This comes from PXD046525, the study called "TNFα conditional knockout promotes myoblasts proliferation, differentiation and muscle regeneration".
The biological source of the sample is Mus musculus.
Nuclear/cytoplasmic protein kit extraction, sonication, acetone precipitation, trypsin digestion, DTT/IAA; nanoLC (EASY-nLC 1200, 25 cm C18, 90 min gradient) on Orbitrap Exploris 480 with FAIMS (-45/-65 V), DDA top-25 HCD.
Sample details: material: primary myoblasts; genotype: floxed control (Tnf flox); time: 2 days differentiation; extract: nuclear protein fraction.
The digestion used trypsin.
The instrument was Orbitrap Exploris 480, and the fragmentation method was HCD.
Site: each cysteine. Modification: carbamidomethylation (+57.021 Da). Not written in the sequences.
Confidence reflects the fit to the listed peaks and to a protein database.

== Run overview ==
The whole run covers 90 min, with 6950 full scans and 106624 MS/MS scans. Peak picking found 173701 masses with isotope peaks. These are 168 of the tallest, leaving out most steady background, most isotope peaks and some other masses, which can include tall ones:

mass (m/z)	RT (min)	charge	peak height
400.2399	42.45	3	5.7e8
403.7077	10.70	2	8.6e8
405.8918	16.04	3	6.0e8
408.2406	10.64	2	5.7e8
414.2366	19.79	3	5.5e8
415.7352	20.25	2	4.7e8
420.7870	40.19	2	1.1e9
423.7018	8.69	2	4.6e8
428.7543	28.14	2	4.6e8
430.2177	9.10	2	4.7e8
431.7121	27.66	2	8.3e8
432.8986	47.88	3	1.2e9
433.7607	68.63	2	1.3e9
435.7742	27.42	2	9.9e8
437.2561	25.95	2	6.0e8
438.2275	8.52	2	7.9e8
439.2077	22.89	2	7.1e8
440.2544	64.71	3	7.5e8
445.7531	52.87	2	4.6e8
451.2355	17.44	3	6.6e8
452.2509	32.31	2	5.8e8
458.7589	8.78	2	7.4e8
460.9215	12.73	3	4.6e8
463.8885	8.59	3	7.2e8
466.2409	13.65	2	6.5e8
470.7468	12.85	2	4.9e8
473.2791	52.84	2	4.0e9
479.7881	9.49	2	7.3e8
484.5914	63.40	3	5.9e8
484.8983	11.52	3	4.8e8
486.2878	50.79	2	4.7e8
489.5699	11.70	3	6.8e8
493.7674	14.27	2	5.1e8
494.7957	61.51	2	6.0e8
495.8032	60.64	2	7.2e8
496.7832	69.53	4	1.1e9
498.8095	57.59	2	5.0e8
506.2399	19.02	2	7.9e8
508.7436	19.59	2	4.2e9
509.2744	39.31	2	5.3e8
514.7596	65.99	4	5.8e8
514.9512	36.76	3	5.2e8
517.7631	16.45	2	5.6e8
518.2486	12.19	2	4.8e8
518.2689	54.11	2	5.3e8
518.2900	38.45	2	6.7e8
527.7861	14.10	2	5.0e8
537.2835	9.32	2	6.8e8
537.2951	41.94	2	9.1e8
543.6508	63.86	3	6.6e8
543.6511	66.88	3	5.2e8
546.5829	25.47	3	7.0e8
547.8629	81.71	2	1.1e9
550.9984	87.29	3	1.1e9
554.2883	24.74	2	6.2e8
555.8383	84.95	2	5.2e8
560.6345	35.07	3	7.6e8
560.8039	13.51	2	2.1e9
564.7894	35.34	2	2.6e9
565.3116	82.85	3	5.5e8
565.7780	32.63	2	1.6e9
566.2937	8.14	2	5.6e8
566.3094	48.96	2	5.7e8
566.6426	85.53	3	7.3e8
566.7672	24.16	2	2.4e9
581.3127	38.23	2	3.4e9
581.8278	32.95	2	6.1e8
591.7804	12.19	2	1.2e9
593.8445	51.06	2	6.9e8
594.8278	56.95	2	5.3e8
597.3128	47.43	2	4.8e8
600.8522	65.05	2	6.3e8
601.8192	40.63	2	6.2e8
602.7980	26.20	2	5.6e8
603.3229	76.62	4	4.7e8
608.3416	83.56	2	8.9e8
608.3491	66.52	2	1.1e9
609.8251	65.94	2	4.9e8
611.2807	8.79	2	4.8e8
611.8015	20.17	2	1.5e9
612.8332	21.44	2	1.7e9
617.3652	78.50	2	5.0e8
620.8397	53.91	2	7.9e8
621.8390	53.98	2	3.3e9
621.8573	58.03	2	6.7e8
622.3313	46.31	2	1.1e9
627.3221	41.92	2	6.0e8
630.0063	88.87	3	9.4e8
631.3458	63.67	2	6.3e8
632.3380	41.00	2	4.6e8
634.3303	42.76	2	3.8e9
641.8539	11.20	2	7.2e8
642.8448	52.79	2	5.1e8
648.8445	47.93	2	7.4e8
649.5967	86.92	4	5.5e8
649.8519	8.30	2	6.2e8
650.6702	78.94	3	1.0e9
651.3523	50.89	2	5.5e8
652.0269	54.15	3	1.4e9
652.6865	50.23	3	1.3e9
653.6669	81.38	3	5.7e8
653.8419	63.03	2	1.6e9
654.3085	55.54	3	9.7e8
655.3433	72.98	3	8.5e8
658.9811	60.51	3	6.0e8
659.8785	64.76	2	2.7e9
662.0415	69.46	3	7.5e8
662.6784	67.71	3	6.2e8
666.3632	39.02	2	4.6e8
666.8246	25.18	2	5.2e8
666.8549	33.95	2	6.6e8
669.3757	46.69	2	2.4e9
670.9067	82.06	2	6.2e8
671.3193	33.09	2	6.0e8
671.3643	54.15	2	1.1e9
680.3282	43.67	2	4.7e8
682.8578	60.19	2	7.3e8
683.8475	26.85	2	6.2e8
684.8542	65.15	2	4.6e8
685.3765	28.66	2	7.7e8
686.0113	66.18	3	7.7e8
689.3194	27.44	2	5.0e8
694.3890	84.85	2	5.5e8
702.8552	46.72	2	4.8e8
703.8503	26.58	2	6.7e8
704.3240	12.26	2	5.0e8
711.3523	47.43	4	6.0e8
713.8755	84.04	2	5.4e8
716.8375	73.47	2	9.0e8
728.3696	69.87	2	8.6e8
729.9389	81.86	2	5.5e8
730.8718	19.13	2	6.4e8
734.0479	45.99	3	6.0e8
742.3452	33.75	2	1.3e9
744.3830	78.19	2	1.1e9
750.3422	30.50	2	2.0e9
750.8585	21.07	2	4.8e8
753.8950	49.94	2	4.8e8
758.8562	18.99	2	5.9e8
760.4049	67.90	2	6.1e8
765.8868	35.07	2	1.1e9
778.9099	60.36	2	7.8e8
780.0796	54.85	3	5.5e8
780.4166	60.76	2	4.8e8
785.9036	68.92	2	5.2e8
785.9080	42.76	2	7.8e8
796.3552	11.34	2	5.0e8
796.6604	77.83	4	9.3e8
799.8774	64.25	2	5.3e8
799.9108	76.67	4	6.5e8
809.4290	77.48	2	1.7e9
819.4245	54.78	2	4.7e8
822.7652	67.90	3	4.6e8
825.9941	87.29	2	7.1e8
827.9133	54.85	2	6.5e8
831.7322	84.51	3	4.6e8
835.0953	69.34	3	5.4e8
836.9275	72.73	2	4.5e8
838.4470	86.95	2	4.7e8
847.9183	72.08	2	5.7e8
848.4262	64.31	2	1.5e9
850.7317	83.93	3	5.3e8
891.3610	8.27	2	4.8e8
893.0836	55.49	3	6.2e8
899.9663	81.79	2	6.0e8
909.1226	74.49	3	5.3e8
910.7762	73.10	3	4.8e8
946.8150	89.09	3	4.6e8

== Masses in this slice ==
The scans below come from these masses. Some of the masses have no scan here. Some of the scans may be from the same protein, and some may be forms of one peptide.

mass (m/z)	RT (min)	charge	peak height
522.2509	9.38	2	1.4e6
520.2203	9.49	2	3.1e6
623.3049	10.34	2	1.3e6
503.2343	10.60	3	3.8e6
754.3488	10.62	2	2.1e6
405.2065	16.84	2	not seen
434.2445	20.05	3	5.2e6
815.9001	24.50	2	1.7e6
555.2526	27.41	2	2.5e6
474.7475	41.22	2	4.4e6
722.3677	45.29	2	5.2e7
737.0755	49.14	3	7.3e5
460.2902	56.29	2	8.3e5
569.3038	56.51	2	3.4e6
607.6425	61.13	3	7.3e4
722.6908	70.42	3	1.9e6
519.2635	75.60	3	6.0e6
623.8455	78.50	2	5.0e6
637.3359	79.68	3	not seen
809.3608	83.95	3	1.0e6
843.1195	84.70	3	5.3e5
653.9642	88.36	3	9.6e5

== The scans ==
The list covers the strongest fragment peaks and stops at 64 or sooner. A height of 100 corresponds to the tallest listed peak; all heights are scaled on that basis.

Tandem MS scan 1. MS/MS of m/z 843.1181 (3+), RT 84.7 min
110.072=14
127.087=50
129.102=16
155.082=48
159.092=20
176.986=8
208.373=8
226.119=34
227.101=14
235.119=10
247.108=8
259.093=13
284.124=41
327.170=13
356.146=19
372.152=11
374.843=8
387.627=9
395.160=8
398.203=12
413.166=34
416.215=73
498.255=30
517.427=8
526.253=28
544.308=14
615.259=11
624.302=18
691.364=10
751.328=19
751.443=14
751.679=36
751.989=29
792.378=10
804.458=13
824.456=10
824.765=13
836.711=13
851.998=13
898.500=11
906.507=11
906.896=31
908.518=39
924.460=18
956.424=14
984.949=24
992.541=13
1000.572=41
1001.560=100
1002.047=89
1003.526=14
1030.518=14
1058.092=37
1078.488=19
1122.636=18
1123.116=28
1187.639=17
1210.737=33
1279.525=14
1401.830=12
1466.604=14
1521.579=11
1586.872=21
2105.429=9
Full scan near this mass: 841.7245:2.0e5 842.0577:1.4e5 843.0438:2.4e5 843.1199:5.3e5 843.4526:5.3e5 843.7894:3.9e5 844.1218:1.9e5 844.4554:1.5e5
Peak assignments:
| m/z | ion |
|---|---|
| 416.215 | y4 |
| 544.308 | y5 |
| 691.364 | y6 |
| 804.458 | y7 |
| 1000.572 | y9 |
| 1210.737 | y11 |
| 751.443 | y14++ |
| 908.518 | y17++ |
| 1001.560 | y18++ |
| 1058.092 | y19++ |
| 155.082 | b2 |
| 284.124 | b3 |
| 413.166 | b4 |
| 526.253 | b5 |
| 398.203 | y4-H2O |
| 992.541 | y18-H2O++ |
| 395.160 | b4-H2O |
| 127.087 | a2 |
| 498.255 | a5 |
| 226.119 | int. PQ |
| 227.101 | int. PE |
| 235.119 | int. PH |
| 259.093 | int. EE |
| 356.146 | int. PEE |
| 110.072 | imm(H) |
| 159.092 | imm(W) |
Ranked matches:
#1 GPEELWNSLGPHPIPVIFKPQTA [99%]

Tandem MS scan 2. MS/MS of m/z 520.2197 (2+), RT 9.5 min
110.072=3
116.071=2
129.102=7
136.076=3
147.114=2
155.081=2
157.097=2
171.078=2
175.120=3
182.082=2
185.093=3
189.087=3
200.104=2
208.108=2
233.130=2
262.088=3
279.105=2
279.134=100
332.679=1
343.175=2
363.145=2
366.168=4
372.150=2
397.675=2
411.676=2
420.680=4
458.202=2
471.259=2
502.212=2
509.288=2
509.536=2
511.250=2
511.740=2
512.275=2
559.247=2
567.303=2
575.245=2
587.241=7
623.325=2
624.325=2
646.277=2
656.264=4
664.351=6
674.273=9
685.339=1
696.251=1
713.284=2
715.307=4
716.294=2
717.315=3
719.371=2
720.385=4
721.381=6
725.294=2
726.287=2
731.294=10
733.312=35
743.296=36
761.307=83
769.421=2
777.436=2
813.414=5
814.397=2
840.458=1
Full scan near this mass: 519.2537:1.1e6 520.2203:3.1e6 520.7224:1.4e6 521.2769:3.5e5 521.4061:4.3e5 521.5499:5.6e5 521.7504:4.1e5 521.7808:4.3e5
Peak assignments:
| m/z | ion |
|---|---|
| 175.120 | y1 |
| 696.251 | y6 |
Ranked matches:
#1 TELCGSCGR [85%]

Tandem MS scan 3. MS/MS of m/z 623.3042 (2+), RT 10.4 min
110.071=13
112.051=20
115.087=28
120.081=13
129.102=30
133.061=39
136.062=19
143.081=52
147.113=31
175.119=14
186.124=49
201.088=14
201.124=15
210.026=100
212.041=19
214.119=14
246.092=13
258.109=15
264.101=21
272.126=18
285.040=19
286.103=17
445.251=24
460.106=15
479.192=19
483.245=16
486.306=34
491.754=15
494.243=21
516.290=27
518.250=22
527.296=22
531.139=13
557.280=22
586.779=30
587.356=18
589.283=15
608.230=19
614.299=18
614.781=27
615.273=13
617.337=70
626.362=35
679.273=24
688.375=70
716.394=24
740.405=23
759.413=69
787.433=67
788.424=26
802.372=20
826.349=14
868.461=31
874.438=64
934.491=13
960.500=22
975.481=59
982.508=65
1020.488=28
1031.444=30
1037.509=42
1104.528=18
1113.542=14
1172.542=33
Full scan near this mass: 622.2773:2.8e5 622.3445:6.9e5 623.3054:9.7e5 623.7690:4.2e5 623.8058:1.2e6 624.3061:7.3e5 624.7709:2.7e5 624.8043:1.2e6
Peak assignments:
| m/z | ion |
|---|---|
| 133.061 | y1 |
| 264.101 | y2 |
| 527.296 | b4 |
| 626.362 | b5 |
| 740.405 | b6 |
| 868.461 | b7 |
| 982.508 | b8 |
| 491.754 | b8++ |
| 1113.542 | b9 |
| 557.280 | b9++ |
| 246.092 | y2-H2O |
| 483.245 | b8-NH3++ |
| 614.299 | precursor-H2O++ |
| 614.781 | precursor-NH3++ |
Ranked matches:
#1 LRQEVNQNMN [99%]

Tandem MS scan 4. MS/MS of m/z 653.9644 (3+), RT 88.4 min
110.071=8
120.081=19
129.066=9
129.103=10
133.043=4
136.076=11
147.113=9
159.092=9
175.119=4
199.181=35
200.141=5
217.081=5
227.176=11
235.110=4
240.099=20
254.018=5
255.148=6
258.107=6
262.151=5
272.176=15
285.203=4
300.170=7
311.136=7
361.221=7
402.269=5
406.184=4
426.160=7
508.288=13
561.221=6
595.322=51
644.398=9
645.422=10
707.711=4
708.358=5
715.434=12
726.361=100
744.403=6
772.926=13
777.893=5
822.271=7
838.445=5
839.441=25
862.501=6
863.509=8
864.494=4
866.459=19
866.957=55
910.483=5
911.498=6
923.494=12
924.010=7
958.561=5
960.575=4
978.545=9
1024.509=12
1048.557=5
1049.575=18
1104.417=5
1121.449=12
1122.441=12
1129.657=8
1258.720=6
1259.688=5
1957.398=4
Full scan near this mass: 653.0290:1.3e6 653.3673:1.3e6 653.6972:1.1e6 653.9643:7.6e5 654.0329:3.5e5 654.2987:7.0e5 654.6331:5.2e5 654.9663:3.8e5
Peak assignments:
| m/z | ion |
|---|---|
| 175.119 | y1 |
| 262.151 | y2 |
| 361.221 | y3 |
| 508.288 | y4 |
| 595.322 | y5 |
| 726.361 | y6 |
| 839.441 | y7 |
| 910.483 | y8 |
| 1024.509 | y9 |
| 300.170 | b2 |
| 1121.449 | b9 |
| 708.358 | y6-H2O |
| 1104.417 | b9-NH3 |
| 272.176 | a2 |
| 120.081 | imm(F) |
| 133.043 | imm(C(cam)) |
| 159.092 | imm(W) |
Ranked matches:
#1 WLSEECMNAIMSFVSR [99%]
Probable co-eluting peptide: EQADFAIEALAK, charge 2, m/z 653.34; its peaks: y1 147.113, b2 258.107, y4 402.269, y6 644.398, y7 715.434, y8 862.501

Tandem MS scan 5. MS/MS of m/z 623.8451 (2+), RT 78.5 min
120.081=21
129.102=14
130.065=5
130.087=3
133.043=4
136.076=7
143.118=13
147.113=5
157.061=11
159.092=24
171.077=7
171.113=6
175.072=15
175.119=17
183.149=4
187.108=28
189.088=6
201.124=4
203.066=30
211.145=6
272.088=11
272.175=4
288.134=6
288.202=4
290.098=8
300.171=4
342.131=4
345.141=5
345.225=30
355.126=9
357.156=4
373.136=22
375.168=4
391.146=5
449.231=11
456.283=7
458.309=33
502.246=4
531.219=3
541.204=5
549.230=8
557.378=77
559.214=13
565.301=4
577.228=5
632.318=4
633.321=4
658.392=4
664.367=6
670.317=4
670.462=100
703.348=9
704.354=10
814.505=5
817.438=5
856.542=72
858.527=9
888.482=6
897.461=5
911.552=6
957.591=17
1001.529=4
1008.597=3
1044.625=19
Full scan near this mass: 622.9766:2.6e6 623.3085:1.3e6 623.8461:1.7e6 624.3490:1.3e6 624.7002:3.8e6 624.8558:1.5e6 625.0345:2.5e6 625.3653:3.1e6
Peak assignments:
| m/z | ion |
|---|---|
| 175.119 | y1 |
| 288.202 | y2 |
| 345.225 | y3 |
| 458.309 | y4 |
| 557.378 | y5 |
| 670.462 | y6 |
| 856.542 | y7 |
| 957.591 | y8 |
| 1044.625 | y9 |
| 203.066 | b2 |
| 290.098 | b3 |
| 391.146 | b4 |
| 577.228 | b5 |
| 272.088 | b3-H2O |
| 373.136 | b4-H2O |
| 559.214 | b5-H2O |
| 175.072 | a2 |
| 549.230 | a5 |
| 143.118 | int. LG-CO |
| 171.077 | int. ST-H2O |
| 171.113 | int. LG |
| 189.088 | int. ST |
| 272.175 | int. WI-CO |
| 288.134 | int. TW |
| 300.171 | int. WI |
| 357.156 | int. STW-H2O |
| 375.168 | int. STW |
| 159.092 | imm(W) |
Ranked matches:
#1 SDSTWIVLGLR [99%]
Probable co-eluting peptide: VPAPAEVPVTPPTLVSGLK, charge 3, m/z 624.70; its peaks: y1 147.113, b6 565.301, b7 664.367, y8 814.505, y9 911.552

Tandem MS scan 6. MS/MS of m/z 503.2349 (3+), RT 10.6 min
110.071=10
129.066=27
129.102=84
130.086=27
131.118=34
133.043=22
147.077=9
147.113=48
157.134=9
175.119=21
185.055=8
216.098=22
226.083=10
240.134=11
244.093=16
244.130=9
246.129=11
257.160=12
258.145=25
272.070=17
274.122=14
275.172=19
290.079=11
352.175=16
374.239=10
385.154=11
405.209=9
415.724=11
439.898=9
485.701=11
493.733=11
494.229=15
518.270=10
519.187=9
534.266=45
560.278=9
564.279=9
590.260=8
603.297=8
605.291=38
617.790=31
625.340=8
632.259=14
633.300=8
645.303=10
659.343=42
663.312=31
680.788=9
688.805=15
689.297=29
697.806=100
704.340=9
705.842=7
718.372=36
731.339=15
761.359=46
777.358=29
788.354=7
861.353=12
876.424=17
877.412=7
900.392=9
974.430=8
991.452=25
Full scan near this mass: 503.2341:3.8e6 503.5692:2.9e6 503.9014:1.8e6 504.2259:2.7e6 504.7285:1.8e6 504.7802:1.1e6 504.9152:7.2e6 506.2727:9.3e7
Peak assignments:
| m/z | ion |
|---|---|
| 147.113 | y1 |
| 275.172 | y2 |
| 374.239 | y3 |
| 534.266 | y4 |
| 663.312 | y5 |
| 777.358 | y6 |
| 876.424 | y7 |
| 991.452 | y8 |
| 560.278 | y9++ |
| 617.790 | y10++ |
| 697.806 | y11++ |
| 274.122 | b2 |
| 731.339 | b6 |
| 974.430 | b8 |
| 129.102 | y1-H2O |
| 130.086 | y1-NH3 |
| 257.160 | y2-H2O |
| 258.145 | y2-NH3 |
| 645.303 | y5-H2O |
| 688.805 | y11-H2O++ |
| 689.297 | y11-NH3++ |
| 246.129 | a2 |
| 216.098 | int. NE-CO |
| 226.083 | int. NE-H2O |
| 244.093 | int. NE |
| 244.130 | int. DK |
| 272.070 | int. EC-H2O |
| 290.079 | int. EC |
| 519.187 | int. CDKD |
| 133.043 | imm(C(cam)) |
Ranked matches:
#1 LCDKDVNECVQK [99%]

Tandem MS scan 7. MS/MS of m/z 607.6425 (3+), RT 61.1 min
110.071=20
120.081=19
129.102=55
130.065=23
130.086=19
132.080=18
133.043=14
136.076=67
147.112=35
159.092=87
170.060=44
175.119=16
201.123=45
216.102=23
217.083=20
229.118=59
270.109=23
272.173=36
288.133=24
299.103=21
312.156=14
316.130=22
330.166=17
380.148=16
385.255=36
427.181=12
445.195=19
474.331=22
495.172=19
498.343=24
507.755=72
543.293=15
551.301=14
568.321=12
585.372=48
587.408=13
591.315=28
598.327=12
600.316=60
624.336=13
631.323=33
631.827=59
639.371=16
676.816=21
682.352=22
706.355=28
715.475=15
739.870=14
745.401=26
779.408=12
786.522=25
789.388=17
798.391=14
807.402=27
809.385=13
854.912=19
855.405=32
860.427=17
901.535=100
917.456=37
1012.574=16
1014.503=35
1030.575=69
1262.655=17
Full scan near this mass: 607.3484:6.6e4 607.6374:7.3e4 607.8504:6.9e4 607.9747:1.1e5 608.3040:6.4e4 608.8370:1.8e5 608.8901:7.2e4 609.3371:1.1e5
Peak assignments:
| m/z | ion |
|---|---|
| 175.119 | y1 |
| 272.173 | y2 |
| 385.255 | y3 |
| 498.343 | y4 |
| 585.372 | y5 |
| 745.401 | y6 |
| 860.427 | y7 |
| 917.456 | y8 |
| 1014.503 | y9 |
| 507.755 | y9++ |
| 543.293 | b4 |
| 706.355 | b5 |
| 807.402 | b6 |
| 789.388 | b6-H2O |
| 779.408 | a6 |
| 270.109 | int. PGD |
| 380.148 | int. DYT |
| 133.043 | imm(C(cam)) |
| 136.076 | imm(Y) |
| 159.092 | imm(W) |
Ranked matches:
#1 KIWDYTPGDCSILPR [90%]

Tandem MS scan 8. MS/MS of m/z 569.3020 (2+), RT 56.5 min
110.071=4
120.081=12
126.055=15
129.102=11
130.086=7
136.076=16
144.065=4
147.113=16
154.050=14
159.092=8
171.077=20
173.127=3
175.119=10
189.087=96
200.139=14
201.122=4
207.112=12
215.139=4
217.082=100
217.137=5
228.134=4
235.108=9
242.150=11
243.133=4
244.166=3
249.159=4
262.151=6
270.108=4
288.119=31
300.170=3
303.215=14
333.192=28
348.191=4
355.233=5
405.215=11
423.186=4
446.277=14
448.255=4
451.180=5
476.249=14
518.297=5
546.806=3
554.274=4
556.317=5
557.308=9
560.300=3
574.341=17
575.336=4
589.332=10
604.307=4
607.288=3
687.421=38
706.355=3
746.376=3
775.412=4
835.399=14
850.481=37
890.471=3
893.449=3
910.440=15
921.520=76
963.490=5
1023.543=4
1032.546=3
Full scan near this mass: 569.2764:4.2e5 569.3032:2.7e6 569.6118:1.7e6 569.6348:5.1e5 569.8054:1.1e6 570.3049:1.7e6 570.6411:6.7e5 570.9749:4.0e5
Peak assignments:
| m/z | ion |
|---|---|
| 147.113 | y1 |
| 333.192 | y2 |
| 446.277 | y3 |
| 574.341 | y4 |
| 687.421 | y5 |
| 850.481 | y6 |
| 921.520 | y7 |
| 217.082 | b2 |
| 288.119 | b3 |
| 451.180 | b4 |
| 129.102 | y1-H2O |
| 130.086 | y1-NH3 |
| 557.308 | y4-NH3 |
| 1032.546 | y8-H2O |
| 270.108 | b3-H2O |
| 189.087 | a2 |
| 423.186 | a4 |
| 560.300 | precursor-H2O++ |
| 207.112 | int. AY-CO |
| 235.108 | int. AY |
| 242.150 | int. IQ |
| 300.170 | int. IW |
| 348.191 | int. AYI |
| 355.233 | int. IQI |
| 405.215 | int. YIQ |
| 476.249 | int. AYIQ |
| 518.297 | int. YIQI |
| 136.076 | imm(Y) |
| 159.092 | imm(W) |
Ranked matches:
#1 SEAYIQIWK [99%]

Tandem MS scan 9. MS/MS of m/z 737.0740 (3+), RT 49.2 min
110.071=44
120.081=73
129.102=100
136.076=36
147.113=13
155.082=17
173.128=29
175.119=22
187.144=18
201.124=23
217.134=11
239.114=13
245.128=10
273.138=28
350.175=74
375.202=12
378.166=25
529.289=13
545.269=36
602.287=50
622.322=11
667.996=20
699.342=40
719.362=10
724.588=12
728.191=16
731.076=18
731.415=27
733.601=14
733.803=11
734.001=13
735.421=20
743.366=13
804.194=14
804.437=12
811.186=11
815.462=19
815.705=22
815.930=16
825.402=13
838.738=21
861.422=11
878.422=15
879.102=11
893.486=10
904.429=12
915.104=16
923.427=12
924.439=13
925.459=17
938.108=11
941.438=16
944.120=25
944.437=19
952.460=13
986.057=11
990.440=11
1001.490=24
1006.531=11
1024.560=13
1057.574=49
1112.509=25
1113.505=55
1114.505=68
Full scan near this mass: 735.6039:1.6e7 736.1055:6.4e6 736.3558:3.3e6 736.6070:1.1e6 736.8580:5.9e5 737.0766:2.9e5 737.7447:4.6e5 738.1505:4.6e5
Peak assignments:
| m/z | ion |
|---|---|
| 147.113 | y1 |
| 1057.574 | y9 |
| 529.289 | y9++ |
| 986.057 | y18++ |
| 239.114 | b2 |
| 1024.560 | b10 |
| 804.437 | b15++ |
| 129.102 | y1-H2O |
| 731.076 | precursor-H2O+++ |
| 110.071 | imm(H) |
| 120.081 | imm(F) |
| 731.415 | precursor-H2O+++ M+1 |
Ranked matches:
#1 HTGKPSGIFVKPINMVNLEK [90%]

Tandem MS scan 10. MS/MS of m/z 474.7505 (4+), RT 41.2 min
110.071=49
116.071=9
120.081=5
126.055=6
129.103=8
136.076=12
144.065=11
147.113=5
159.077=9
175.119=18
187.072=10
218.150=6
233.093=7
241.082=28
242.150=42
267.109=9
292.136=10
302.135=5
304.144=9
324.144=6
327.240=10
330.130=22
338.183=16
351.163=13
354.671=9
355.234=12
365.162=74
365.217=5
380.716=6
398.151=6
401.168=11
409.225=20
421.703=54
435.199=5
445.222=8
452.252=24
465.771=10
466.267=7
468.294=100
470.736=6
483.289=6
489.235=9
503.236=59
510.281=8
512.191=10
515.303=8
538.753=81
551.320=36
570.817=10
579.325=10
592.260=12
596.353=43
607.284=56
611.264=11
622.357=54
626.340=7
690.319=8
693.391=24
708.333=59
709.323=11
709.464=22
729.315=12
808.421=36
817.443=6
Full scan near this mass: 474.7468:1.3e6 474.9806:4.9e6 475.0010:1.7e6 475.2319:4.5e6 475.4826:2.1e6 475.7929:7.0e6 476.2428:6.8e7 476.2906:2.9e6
Peak assignments:
| m/z | ion |
|---|---|
| 175.119 | y1 |
| 409.225 | y3 |
| 510.281 | y4 |
| 380.716 | y6++ |
| 817.443 | y7 |
| 465.771 | y8++ |
| 515.303 | y9++ |
| 579.325 | y10++ |
| 512.191 | b4 |
| 611.264 | b5 |
| 570.817 | y10-NH3++ |
| 110.071 | imm(H) |
Ranked matches:
#1 VHCDVQQVLGHLTHPR [90%]

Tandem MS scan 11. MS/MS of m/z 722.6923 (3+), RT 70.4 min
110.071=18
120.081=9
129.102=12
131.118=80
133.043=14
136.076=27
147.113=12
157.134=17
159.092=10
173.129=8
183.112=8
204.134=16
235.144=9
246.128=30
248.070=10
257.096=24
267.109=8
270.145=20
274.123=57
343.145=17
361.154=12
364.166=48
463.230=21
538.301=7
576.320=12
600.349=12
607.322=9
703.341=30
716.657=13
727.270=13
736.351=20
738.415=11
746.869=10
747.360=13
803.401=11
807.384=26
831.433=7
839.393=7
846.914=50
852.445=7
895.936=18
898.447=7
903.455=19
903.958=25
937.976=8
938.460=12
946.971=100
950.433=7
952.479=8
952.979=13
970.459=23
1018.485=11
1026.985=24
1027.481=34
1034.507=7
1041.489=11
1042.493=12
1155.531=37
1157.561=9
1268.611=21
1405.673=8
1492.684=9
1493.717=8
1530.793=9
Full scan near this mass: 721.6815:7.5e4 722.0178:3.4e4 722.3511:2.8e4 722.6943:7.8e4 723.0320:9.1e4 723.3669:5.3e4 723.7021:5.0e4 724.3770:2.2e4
Peak assignments:
| m/z | ion |
|---|---|
| 147.113 | y1 |
| 204.134 | y2 |
| 364.166 | y3 |
| 463.230 | y4 |
| 576.320 | y5 |
| 736.351 | y6 |
| 807.384 | y7 |
| 970.459 | y8 |
| 1041.489 | y9 |
| 1155.531 | y10 |
| 1268.611 | y11 |
| 1405.673 | y12 |
| 703.341 | y12++ |
| 803.401 | y14++ |
| 846.914 | y15++ |
| 903.455 | y16++ |
| 946.971 | y17++ |
| 1026.985 | y18++ |
| 274.123 | b2 |
| 361.154 | b3 |
| 898.447 | b8 |
| 129.102 | y1-H2O |
| 937.976 | y17-H2O++ |
| 938.460 | y17-NH3++ |
| 1018.485 | y18-NH3++ |
| 343.145 | b3-H2O |
| 246.128 | a2 |
| 248.070 | int. CS |
| 110.071 | imm(H) |
| 133.043 | imm(C(cam)) |
| 136.076 | imm(Y) |
| 903.958 | y16++ M+1 |
| 1027.481 | y18++ M+1 |
| 1042.493 | y9 M+1 |
Ranked matches:
#1 LCSISLSHINAYACLVCGK [99%]

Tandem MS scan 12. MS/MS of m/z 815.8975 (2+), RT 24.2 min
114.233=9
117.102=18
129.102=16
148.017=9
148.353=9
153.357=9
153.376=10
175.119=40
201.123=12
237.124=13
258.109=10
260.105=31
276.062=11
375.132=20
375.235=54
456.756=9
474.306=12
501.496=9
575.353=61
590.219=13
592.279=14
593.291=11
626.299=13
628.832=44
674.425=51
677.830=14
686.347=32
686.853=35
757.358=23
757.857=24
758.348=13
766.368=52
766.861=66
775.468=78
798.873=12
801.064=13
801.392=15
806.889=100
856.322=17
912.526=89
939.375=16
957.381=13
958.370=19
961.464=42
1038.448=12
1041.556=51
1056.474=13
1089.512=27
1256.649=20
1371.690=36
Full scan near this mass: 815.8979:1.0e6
Peak assignments:
| m/z | ion |
|---|---|
| 175.119 | y1 |
| 375.235 | y3 |
| 474.306 | y4 |
| 575.353 | y5 |
| 674.425 | y6 |
| 775.468 | y7 |
| 912.526 | y8 |
| 1041.556 | y9 |
| 1256.649 | y11 |
| 628.832 | y11++ |
| 1371.690 | y12 |
| 686.347 | y12++ |
| 766.368 | y13++ |
| 260.105 | b2 |
| 375.132 | b3 |
| 590.219 | b5 |
| 856.322 | b7 |
| 957.381 | b8 |
| 677.830 | y12-NH3++ |
| 757.358 | y13-H2O++ |
| 757.857 | y13-NH3++ |
| 939.375 | b8-H2O |
| 1038.448 | b9-H2O |
| 806.889 | precursor-H2O++ |
| 201.123 | int. TV |
| 258.109 | int. QE |
| 686.853 | y12++ M+1 |
Ranked matches:
#1 VCDSQEHTVTVSLR [99%]

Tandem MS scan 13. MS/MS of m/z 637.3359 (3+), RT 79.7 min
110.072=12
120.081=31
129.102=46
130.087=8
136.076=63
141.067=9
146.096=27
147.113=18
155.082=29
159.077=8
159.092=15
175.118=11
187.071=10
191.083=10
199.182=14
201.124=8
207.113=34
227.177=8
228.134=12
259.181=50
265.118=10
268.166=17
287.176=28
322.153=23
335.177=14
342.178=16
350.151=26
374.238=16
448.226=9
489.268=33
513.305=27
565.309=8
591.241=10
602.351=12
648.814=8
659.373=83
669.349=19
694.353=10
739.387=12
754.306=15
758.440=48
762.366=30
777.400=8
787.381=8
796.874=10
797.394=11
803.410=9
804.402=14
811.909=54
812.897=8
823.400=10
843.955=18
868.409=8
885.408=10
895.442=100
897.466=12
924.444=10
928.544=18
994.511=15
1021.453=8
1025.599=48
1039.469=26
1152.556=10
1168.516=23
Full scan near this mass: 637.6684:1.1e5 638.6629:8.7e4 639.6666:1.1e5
Peak assignments:
| m/z | ion |
|---|---|
| 147.113 | y1 |
| 374.238 | y3 |
| 489.268 | y4 |
| 602.351 | y5 |
| 659.373 | y6 |
| 758.440 | y7 |
| 928.544 | y9 |
| 1025.599 | y10 |
| 513.305 | y10++ |
| 885.408 | b8 |
| 1039.469 | b10 |
| 1152.556 | b11 |
| 129.102 | y1-H2O |
| 130.087 | y1-NH3 |
| 591.241 | b6-H2O |
| 754.306 | b7-H2O |
| 1021.453 | b10-H2O |
| 207.113 | a2 |
| 268.166 | int. LPG |
| 136.076 | imm(Y) |
Ranked matches:
#1 AYDGTTYLPGIVGLN[Deamidated]NIK [95%]

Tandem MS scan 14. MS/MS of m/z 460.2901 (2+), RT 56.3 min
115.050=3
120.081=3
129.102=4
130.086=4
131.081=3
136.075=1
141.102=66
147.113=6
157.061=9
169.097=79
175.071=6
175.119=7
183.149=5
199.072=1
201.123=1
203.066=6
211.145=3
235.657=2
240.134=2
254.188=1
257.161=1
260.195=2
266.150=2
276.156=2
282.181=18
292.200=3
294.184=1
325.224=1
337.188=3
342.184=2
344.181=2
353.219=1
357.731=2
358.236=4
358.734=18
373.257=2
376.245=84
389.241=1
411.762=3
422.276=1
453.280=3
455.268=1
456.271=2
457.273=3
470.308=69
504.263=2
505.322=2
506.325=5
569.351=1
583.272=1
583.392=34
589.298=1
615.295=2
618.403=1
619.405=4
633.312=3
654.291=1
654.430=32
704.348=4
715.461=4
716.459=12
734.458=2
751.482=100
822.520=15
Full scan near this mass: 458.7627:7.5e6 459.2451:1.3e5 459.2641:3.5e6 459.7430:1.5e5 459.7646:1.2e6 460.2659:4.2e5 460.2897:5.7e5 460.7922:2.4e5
Peak assignments:
| m/z | ion |
|---|---|
| 175.119 | y1 |
| 373.257 | y3 |
| 470.308 | y4 |
| 235.657 | y4++ |
| 583.392 | y5 |
| 292.200 | y5++ |
| 654.430 | y6 |
| 751.482 | y7 |
| 376.245 | y7++ |
| 822.520 | y8 |
| 411.762 | y8++ |
| 169.097 | b2 |
| 266.150 | b3 |
| 337.188 | b4 |
| 257.161 | y2-NH3 |
| 453.280 | y4-NH3 |
| 734.458 | y7-NH3 |
| 141.102 | a2 |
| 183.149 | int. LP-CO |
| 211.145 | int. LP |
| 240.134 | int. APA |
| 282.181 | int. PAL |
| 353.219 | int. APAL |
Ranked matches:
#1 PAPALPVVR [99%]

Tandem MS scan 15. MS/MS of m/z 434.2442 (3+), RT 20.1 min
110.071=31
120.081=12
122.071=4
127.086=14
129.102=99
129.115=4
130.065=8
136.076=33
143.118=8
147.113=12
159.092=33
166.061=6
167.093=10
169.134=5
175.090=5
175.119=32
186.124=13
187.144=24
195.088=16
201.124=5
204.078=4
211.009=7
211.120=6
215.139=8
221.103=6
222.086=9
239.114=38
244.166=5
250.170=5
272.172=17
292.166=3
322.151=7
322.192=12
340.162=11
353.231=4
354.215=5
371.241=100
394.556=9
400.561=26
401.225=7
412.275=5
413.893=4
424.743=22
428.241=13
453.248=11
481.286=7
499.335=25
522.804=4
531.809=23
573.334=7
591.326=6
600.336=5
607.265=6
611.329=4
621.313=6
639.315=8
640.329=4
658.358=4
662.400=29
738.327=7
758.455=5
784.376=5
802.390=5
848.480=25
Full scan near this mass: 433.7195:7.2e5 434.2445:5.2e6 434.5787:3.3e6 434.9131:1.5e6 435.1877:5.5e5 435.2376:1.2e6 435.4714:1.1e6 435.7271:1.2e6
Peak assignments:
| m/z | ion |
|---|---|
| 175.119 | y1 |
| 371.241 | y3 |
| 186.124 | y3++ |
| 499.335 | y4 |
| 250.170 | y4++ |
| 662.400 | y5 |
| 848.480 | y6 |
| 424.743 | y6++ |
| 481.286 | y7++ |
| 531.809 | y8++ |
| 600.336 | y9++ |
| 400.561 | y9+++ |
| 239.114 | b2 |
| 340.162 | b3 |
| 453.248 | b4 |
| 802.390 | b6 |
| 353.231 | y3-H2O |
| 354.215 | y3-NH3 |
| 522.804 | y8-H2O++ |
| 221.103 | b2-H2O |
| 322.151 | b3-H2O |
| 621.313 | b5-H2O |
| 784.376 | b6-H2O |
| 211.120 | a2 |
| 428.241 | precursor-H2O+++ |
| 187.144 | int. TI-CO |
| 215.139 | int. TI |
| 292.166 | int. YK |
| 591.326 | int. IWYK |
| 110.071 | imm(H) |
| 129.115 | imm(R) |
| 136.076 | imm(Y) |
| 159.092 | imm(W) |
Ranked matches:
#1 THTIWYKPVR [99%]

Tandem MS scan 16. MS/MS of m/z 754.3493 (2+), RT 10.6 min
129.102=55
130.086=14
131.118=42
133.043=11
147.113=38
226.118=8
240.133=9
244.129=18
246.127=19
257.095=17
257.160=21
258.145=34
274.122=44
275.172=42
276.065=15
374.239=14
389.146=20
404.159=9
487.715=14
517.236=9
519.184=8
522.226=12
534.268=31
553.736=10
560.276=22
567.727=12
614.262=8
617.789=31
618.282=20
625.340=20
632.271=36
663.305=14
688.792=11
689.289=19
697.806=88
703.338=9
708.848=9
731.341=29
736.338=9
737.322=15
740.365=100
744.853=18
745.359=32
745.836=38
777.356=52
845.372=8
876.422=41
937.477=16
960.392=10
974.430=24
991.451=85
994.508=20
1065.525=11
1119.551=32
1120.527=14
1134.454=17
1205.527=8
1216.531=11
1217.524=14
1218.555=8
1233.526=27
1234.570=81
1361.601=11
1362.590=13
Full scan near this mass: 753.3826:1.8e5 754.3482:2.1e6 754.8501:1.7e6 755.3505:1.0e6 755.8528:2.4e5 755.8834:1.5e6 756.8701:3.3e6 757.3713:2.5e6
Same neutral mass as scan 6, in a different charge state and at about the same time. Shared peaks include that scan's y4, y5, y6, y7, y8, y9++, y10++ and y11++.
Peak assignments:
| m/z | ion |
|---|---|
| 147.113 | y1 |
| 275.172 | y2 |
| 374.239 | y3 |
| 534.268 | y4 |
| 663.305 | y5 |
| 777.356 | y6 |
| 876.422 | y7 |
| 991.451 | y8 |
| 1119.551 | y9 |
| 560.276 | y9++ |
| 1234.570 | y10 |
| 617.789 | y10++ |
| 697.806 | y11++ |
| 274.122 | b2 |
| 389.146 | b3 |
| 517.236 | b4 |
| 632.271 | b5 |
| 731.341 | b6 |
| 845.372 | b7 |
| 974.430 | b8 |
| 487.715 | b8++ |
| 1134.454 | b9 |
| 567.727 | b9++ |
| 1233.526 | b10 |
| 1361.601 | b11 |
| 129.102 | y1-H2O |
| 130.086 | y1-NH3 |
| 257.160 | y2-H2O |
| 258.145 | y2-NH3 |
| 688.792 | y11-H2O++ |
| 689.289 | y11-NH3++ |
| 614.262 | b5-H2O |
| 246.127 | a2 |
| 1205.527 | a10 |
| 745.836 | precursor-NH3++ |
| 244.129 | int. DK |
| 276.065 | int. CD |
| 404.159 | int. CDK |
| 519.184 | int. CDKD |
| 133.043 | imm(C(cam)) |
Ranked matches:
#1 LCDKDVNECVQK [99%]

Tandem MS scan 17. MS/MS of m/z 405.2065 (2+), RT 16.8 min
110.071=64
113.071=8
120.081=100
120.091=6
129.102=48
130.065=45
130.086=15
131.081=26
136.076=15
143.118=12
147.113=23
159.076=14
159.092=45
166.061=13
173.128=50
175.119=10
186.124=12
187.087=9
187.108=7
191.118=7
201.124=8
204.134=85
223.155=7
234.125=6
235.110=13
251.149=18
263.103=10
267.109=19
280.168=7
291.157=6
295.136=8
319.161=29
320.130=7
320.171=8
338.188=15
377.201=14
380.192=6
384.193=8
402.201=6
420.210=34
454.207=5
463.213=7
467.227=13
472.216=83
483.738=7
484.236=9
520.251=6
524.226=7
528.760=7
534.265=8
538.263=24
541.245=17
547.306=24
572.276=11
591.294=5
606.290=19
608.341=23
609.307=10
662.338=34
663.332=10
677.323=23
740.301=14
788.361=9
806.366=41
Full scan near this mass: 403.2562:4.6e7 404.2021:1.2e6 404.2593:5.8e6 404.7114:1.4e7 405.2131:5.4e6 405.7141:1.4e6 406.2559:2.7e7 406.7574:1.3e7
Peak assignments:
| m/z | ion |
|---|---|
| 147.113 | y1 |
| 377.201 | y3 |
| 547.306 | y5 |
| 662.338 | y6 |
| 263.103 | b2 |
| 320.130 | b3 |
| 534.265 | b5 |
| 129.102 | y1-H2O |
| 130.086 | y1-NH3 |
| 235.110 | a2 |
| 120.081 | imm(F) |
Ranked matches:
#1 FN[Deamidated]GITEK [80%]

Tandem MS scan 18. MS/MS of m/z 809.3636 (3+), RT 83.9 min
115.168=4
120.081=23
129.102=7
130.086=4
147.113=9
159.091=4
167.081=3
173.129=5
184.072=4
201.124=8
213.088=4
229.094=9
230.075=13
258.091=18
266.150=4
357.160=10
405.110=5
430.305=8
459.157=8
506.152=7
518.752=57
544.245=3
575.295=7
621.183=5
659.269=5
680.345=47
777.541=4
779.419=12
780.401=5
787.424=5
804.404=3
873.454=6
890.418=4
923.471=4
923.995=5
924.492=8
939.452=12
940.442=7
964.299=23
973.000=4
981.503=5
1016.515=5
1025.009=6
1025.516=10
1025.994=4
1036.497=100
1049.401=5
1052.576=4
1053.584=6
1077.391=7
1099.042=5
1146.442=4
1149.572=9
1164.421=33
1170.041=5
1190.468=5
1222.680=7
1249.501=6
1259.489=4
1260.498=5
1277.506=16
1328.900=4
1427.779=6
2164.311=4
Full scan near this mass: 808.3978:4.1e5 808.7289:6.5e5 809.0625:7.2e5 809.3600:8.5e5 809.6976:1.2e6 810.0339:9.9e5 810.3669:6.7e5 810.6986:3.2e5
Peak assignments:
| m/z | ion |
|---|---|
| 147.113 | y1 |
| 680.345 | y6 |
| 779.419 | y7 |
| 939.452 | y8 |
| 1036.497 | y9 |
| 518.752 | y9++ |
| 1149.572 | y10 |
| 575.295 | y10++ |
| 201.124 | b2 |
| 544.245 | b5 |
| 659.269 | b6 |
| 1049.401 | b9 |
| 1164.421 | b10 |
| 1277.506 | b11 |
| 129.102 | y1-H2O |
| 130.086 | y1-NH3 |
| 1259.489 | b11-H2O |
| 173.129 | a2 |
| 213.088 | int. PD |
| 258.091 | int. PC |
| 357.160 | int. PCV |
| 405.110 | int. CED |
| 459.157 | int. PDMD |
| 120.081 | imm(F) |
| 1260.498 | b11-H2O M+1 |
Ranked matches:
#1 LSPDMDTCEDILPCVPFSMAK [99%]

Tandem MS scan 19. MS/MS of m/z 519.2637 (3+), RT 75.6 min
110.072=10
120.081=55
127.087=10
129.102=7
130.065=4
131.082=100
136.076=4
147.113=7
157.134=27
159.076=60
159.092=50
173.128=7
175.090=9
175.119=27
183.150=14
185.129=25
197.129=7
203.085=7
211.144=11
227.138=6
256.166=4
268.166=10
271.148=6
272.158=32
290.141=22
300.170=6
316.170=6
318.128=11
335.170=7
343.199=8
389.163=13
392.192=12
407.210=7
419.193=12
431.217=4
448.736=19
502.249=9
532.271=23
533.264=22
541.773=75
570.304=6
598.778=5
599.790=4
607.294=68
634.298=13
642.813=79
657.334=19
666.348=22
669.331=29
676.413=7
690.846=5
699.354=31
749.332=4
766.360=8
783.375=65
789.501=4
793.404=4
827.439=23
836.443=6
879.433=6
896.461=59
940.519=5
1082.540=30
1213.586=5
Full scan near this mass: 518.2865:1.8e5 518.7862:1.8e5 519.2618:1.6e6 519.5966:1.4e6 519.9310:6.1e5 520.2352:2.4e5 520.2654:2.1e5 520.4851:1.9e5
Peak assignments:
| m/z | ion |
|---|---|
| 175.119 | y1 |
| 419.193 | y3 |
| 532.271 | y4 |
| 669.331 | y5 |
| 335.170 | y5++ |
| 783.375 | y6 |
| 392.192 | y6++ |
| 896.461 | y7 |
| 448.736 | y7++ |
| 1082.540 | y8 |
| 541.773 | y8++ |
| 1213.586 | y9 |
| 607.294 | y9++ |
| 642.813 | y10++ |
| 699.354 | y11++ |
| 159.076 | b2 |
| 272.158 | b3 |
| 343.199 | b4 |
| 879.433 | y7-NH3 |
| 533.264 | y8-NH3++ |
| 598.778 | y9-NH3++ |
| 634.298 | y10-NH3++ |
| 690.846 | y11-NH3++ |
| 131.082 | a2 |
| 157.134 | int. AL-CO |
| 175.090 | int. AM-CO |
| 185.129 | int. AL |
| 203.085 | int. AM |
| 256.166 | int. ALA |
| 300.170 | int. WL |
| 316.170 | int. LAM |
| 318.128 | int. MW |
| 389.163 | int. AMW |
| 502.249 | int. LAMW |
| 110.072 | imm(H) |
| 159.092 | imm(W) |
Ranked matches:
#1 SALAMWLNHLEDR [99%]

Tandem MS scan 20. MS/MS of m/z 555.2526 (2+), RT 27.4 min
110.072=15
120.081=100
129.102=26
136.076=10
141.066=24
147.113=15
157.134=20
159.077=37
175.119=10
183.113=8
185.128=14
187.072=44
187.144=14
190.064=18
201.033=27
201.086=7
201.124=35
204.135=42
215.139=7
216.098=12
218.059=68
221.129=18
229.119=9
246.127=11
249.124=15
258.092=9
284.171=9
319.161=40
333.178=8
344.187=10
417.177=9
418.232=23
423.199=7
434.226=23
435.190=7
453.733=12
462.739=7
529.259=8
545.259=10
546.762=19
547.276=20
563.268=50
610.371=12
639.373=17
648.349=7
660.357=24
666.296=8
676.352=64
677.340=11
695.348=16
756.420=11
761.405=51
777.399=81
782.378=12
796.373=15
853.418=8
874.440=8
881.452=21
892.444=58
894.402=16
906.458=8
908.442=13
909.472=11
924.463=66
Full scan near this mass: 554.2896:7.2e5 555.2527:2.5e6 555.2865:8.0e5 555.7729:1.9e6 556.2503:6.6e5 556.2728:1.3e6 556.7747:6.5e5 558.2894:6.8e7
Peak assignments:
| m/z | ion |
|---|---|
| 147.113 | y1 |
| 204.135 | y2 |
| 319.161 | y3 |
| 418.232 | y4 |
| 547.276 | y5 |
| 660.357 | y6 |
| 761.405 | y7 |
| 892.444 | y8 |
| 218.059 | b2 |
| 129.102 | y1-H2O |
| 529.259 | y5-H2O |
| 874.440 | y8-H2O |
| 190.064 | a2 |
Ranked matches:
#1 GCMTLEVN[Deamidated]GK [99%]

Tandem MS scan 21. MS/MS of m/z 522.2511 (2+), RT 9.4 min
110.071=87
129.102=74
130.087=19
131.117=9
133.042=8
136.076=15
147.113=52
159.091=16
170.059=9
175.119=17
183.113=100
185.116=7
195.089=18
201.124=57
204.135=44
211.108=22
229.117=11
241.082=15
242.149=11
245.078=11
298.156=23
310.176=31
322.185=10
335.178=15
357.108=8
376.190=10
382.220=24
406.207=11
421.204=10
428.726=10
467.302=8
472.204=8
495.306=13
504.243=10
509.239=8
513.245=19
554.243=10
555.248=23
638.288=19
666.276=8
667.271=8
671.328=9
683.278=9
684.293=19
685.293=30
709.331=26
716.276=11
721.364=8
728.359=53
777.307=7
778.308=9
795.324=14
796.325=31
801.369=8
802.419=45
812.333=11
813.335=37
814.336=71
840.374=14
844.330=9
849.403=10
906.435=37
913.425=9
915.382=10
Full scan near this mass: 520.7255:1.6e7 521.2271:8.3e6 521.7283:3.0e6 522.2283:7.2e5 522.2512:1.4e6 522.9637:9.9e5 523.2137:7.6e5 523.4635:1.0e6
Peak assignments:
| m/z | ion |
|---|---|
| 147.113 | y1 |
| 204.135 | y2 |
| 335.178 | y3 |
| 406.207 | y4 |
| 849.403 | y8 |
| 906.435 | y9 |
| 195.089 | b2 |
| 509.239 | b5 |
| 638.288 | b6 |
| 709.331 | b7 |
| 840.374 | b8 |
| 129.102 | y1-H2O |
| 130.087 | y1-NH3 |
| 513.245 | precursor-H2O++ |
| 110.071 | imm(H) |
Ranked matches:
#1 HGSNLEAMGK [99%]

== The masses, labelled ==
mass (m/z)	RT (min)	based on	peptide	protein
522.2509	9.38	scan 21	HGSNLEAMGK	Acat2
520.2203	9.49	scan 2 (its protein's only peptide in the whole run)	TELCGSCGR	Trafd1 (rests on one peptide)
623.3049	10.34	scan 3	LRQEVNQNMN	Tomm34
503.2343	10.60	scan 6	LCDKDVNECVQK	Gas6
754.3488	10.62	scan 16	LCDKDVNECVQK	Gas6
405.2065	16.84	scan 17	FN[Deamidated]GITEK (uncertain)	Usp39, if the peptide is right
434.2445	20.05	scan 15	THTIWYKPVR	Trip12
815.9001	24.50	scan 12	VCDSQEHTVTVSLR	Gas6
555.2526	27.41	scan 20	GCMTLEVN[Deamidated]GK	Gas6
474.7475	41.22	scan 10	VHCDVQQVLGHLTHPR	Ttll12
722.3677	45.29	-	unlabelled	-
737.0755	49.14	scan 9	HTGKPSGIFVKPINMVNLEK	Extl2
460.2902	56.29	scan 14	PAPALPVVR	Usp39
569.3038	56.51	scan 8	SEAYIQIWK	Usp39
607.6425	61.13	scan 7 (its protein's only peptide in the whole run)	KIWDYTPGDCSILPR	Sorbs1 (rests on one peptide)
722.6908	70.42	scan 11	LCSISLSHINAYACLVCGK	Usp39
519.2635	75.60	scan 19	SALAMWLNHLEDR	Samd4a
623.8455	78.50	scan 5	SDSTWIVLGLR	Gas6
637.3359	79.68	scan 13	AYDGTTYLPGIVGLN[Deamidated]NIK	Usp39
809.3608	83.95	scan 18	LSPDMDTCEDILPCVPFSMAK	Gas6
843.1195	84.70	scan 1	GPEELWNSLGPHPIPVIFKPQTA	Extl2
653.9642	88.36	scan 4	WLSEECMNAIMSFVSR	Eci2

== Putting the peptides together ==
- Scans 1 and 9: 2 peptides of Exostosin-like 2 (Extl2, Q9ES89). These scans cover residues 107-129 and 256-275 of its 330 residues.
- Scans 5, 6, 12, 16, 18 and 20: 5 peptides of Growth arrest-specific protein 6 (Gas6, Q61592). These scans cover residues 149-160, 267-287, 338-348, 565-578 and 638-647 of its 674 residues.
- Scans 8, 11, 13 and 14: 4 peptides of Ubiquitin carboxyl-terminal hydrolase 39 (Usp39, Q3TIX9). These scans cover residues 62-70, 122-140, 213-230 and 544-552 of its 564 residues. Scan 17 may belong here too.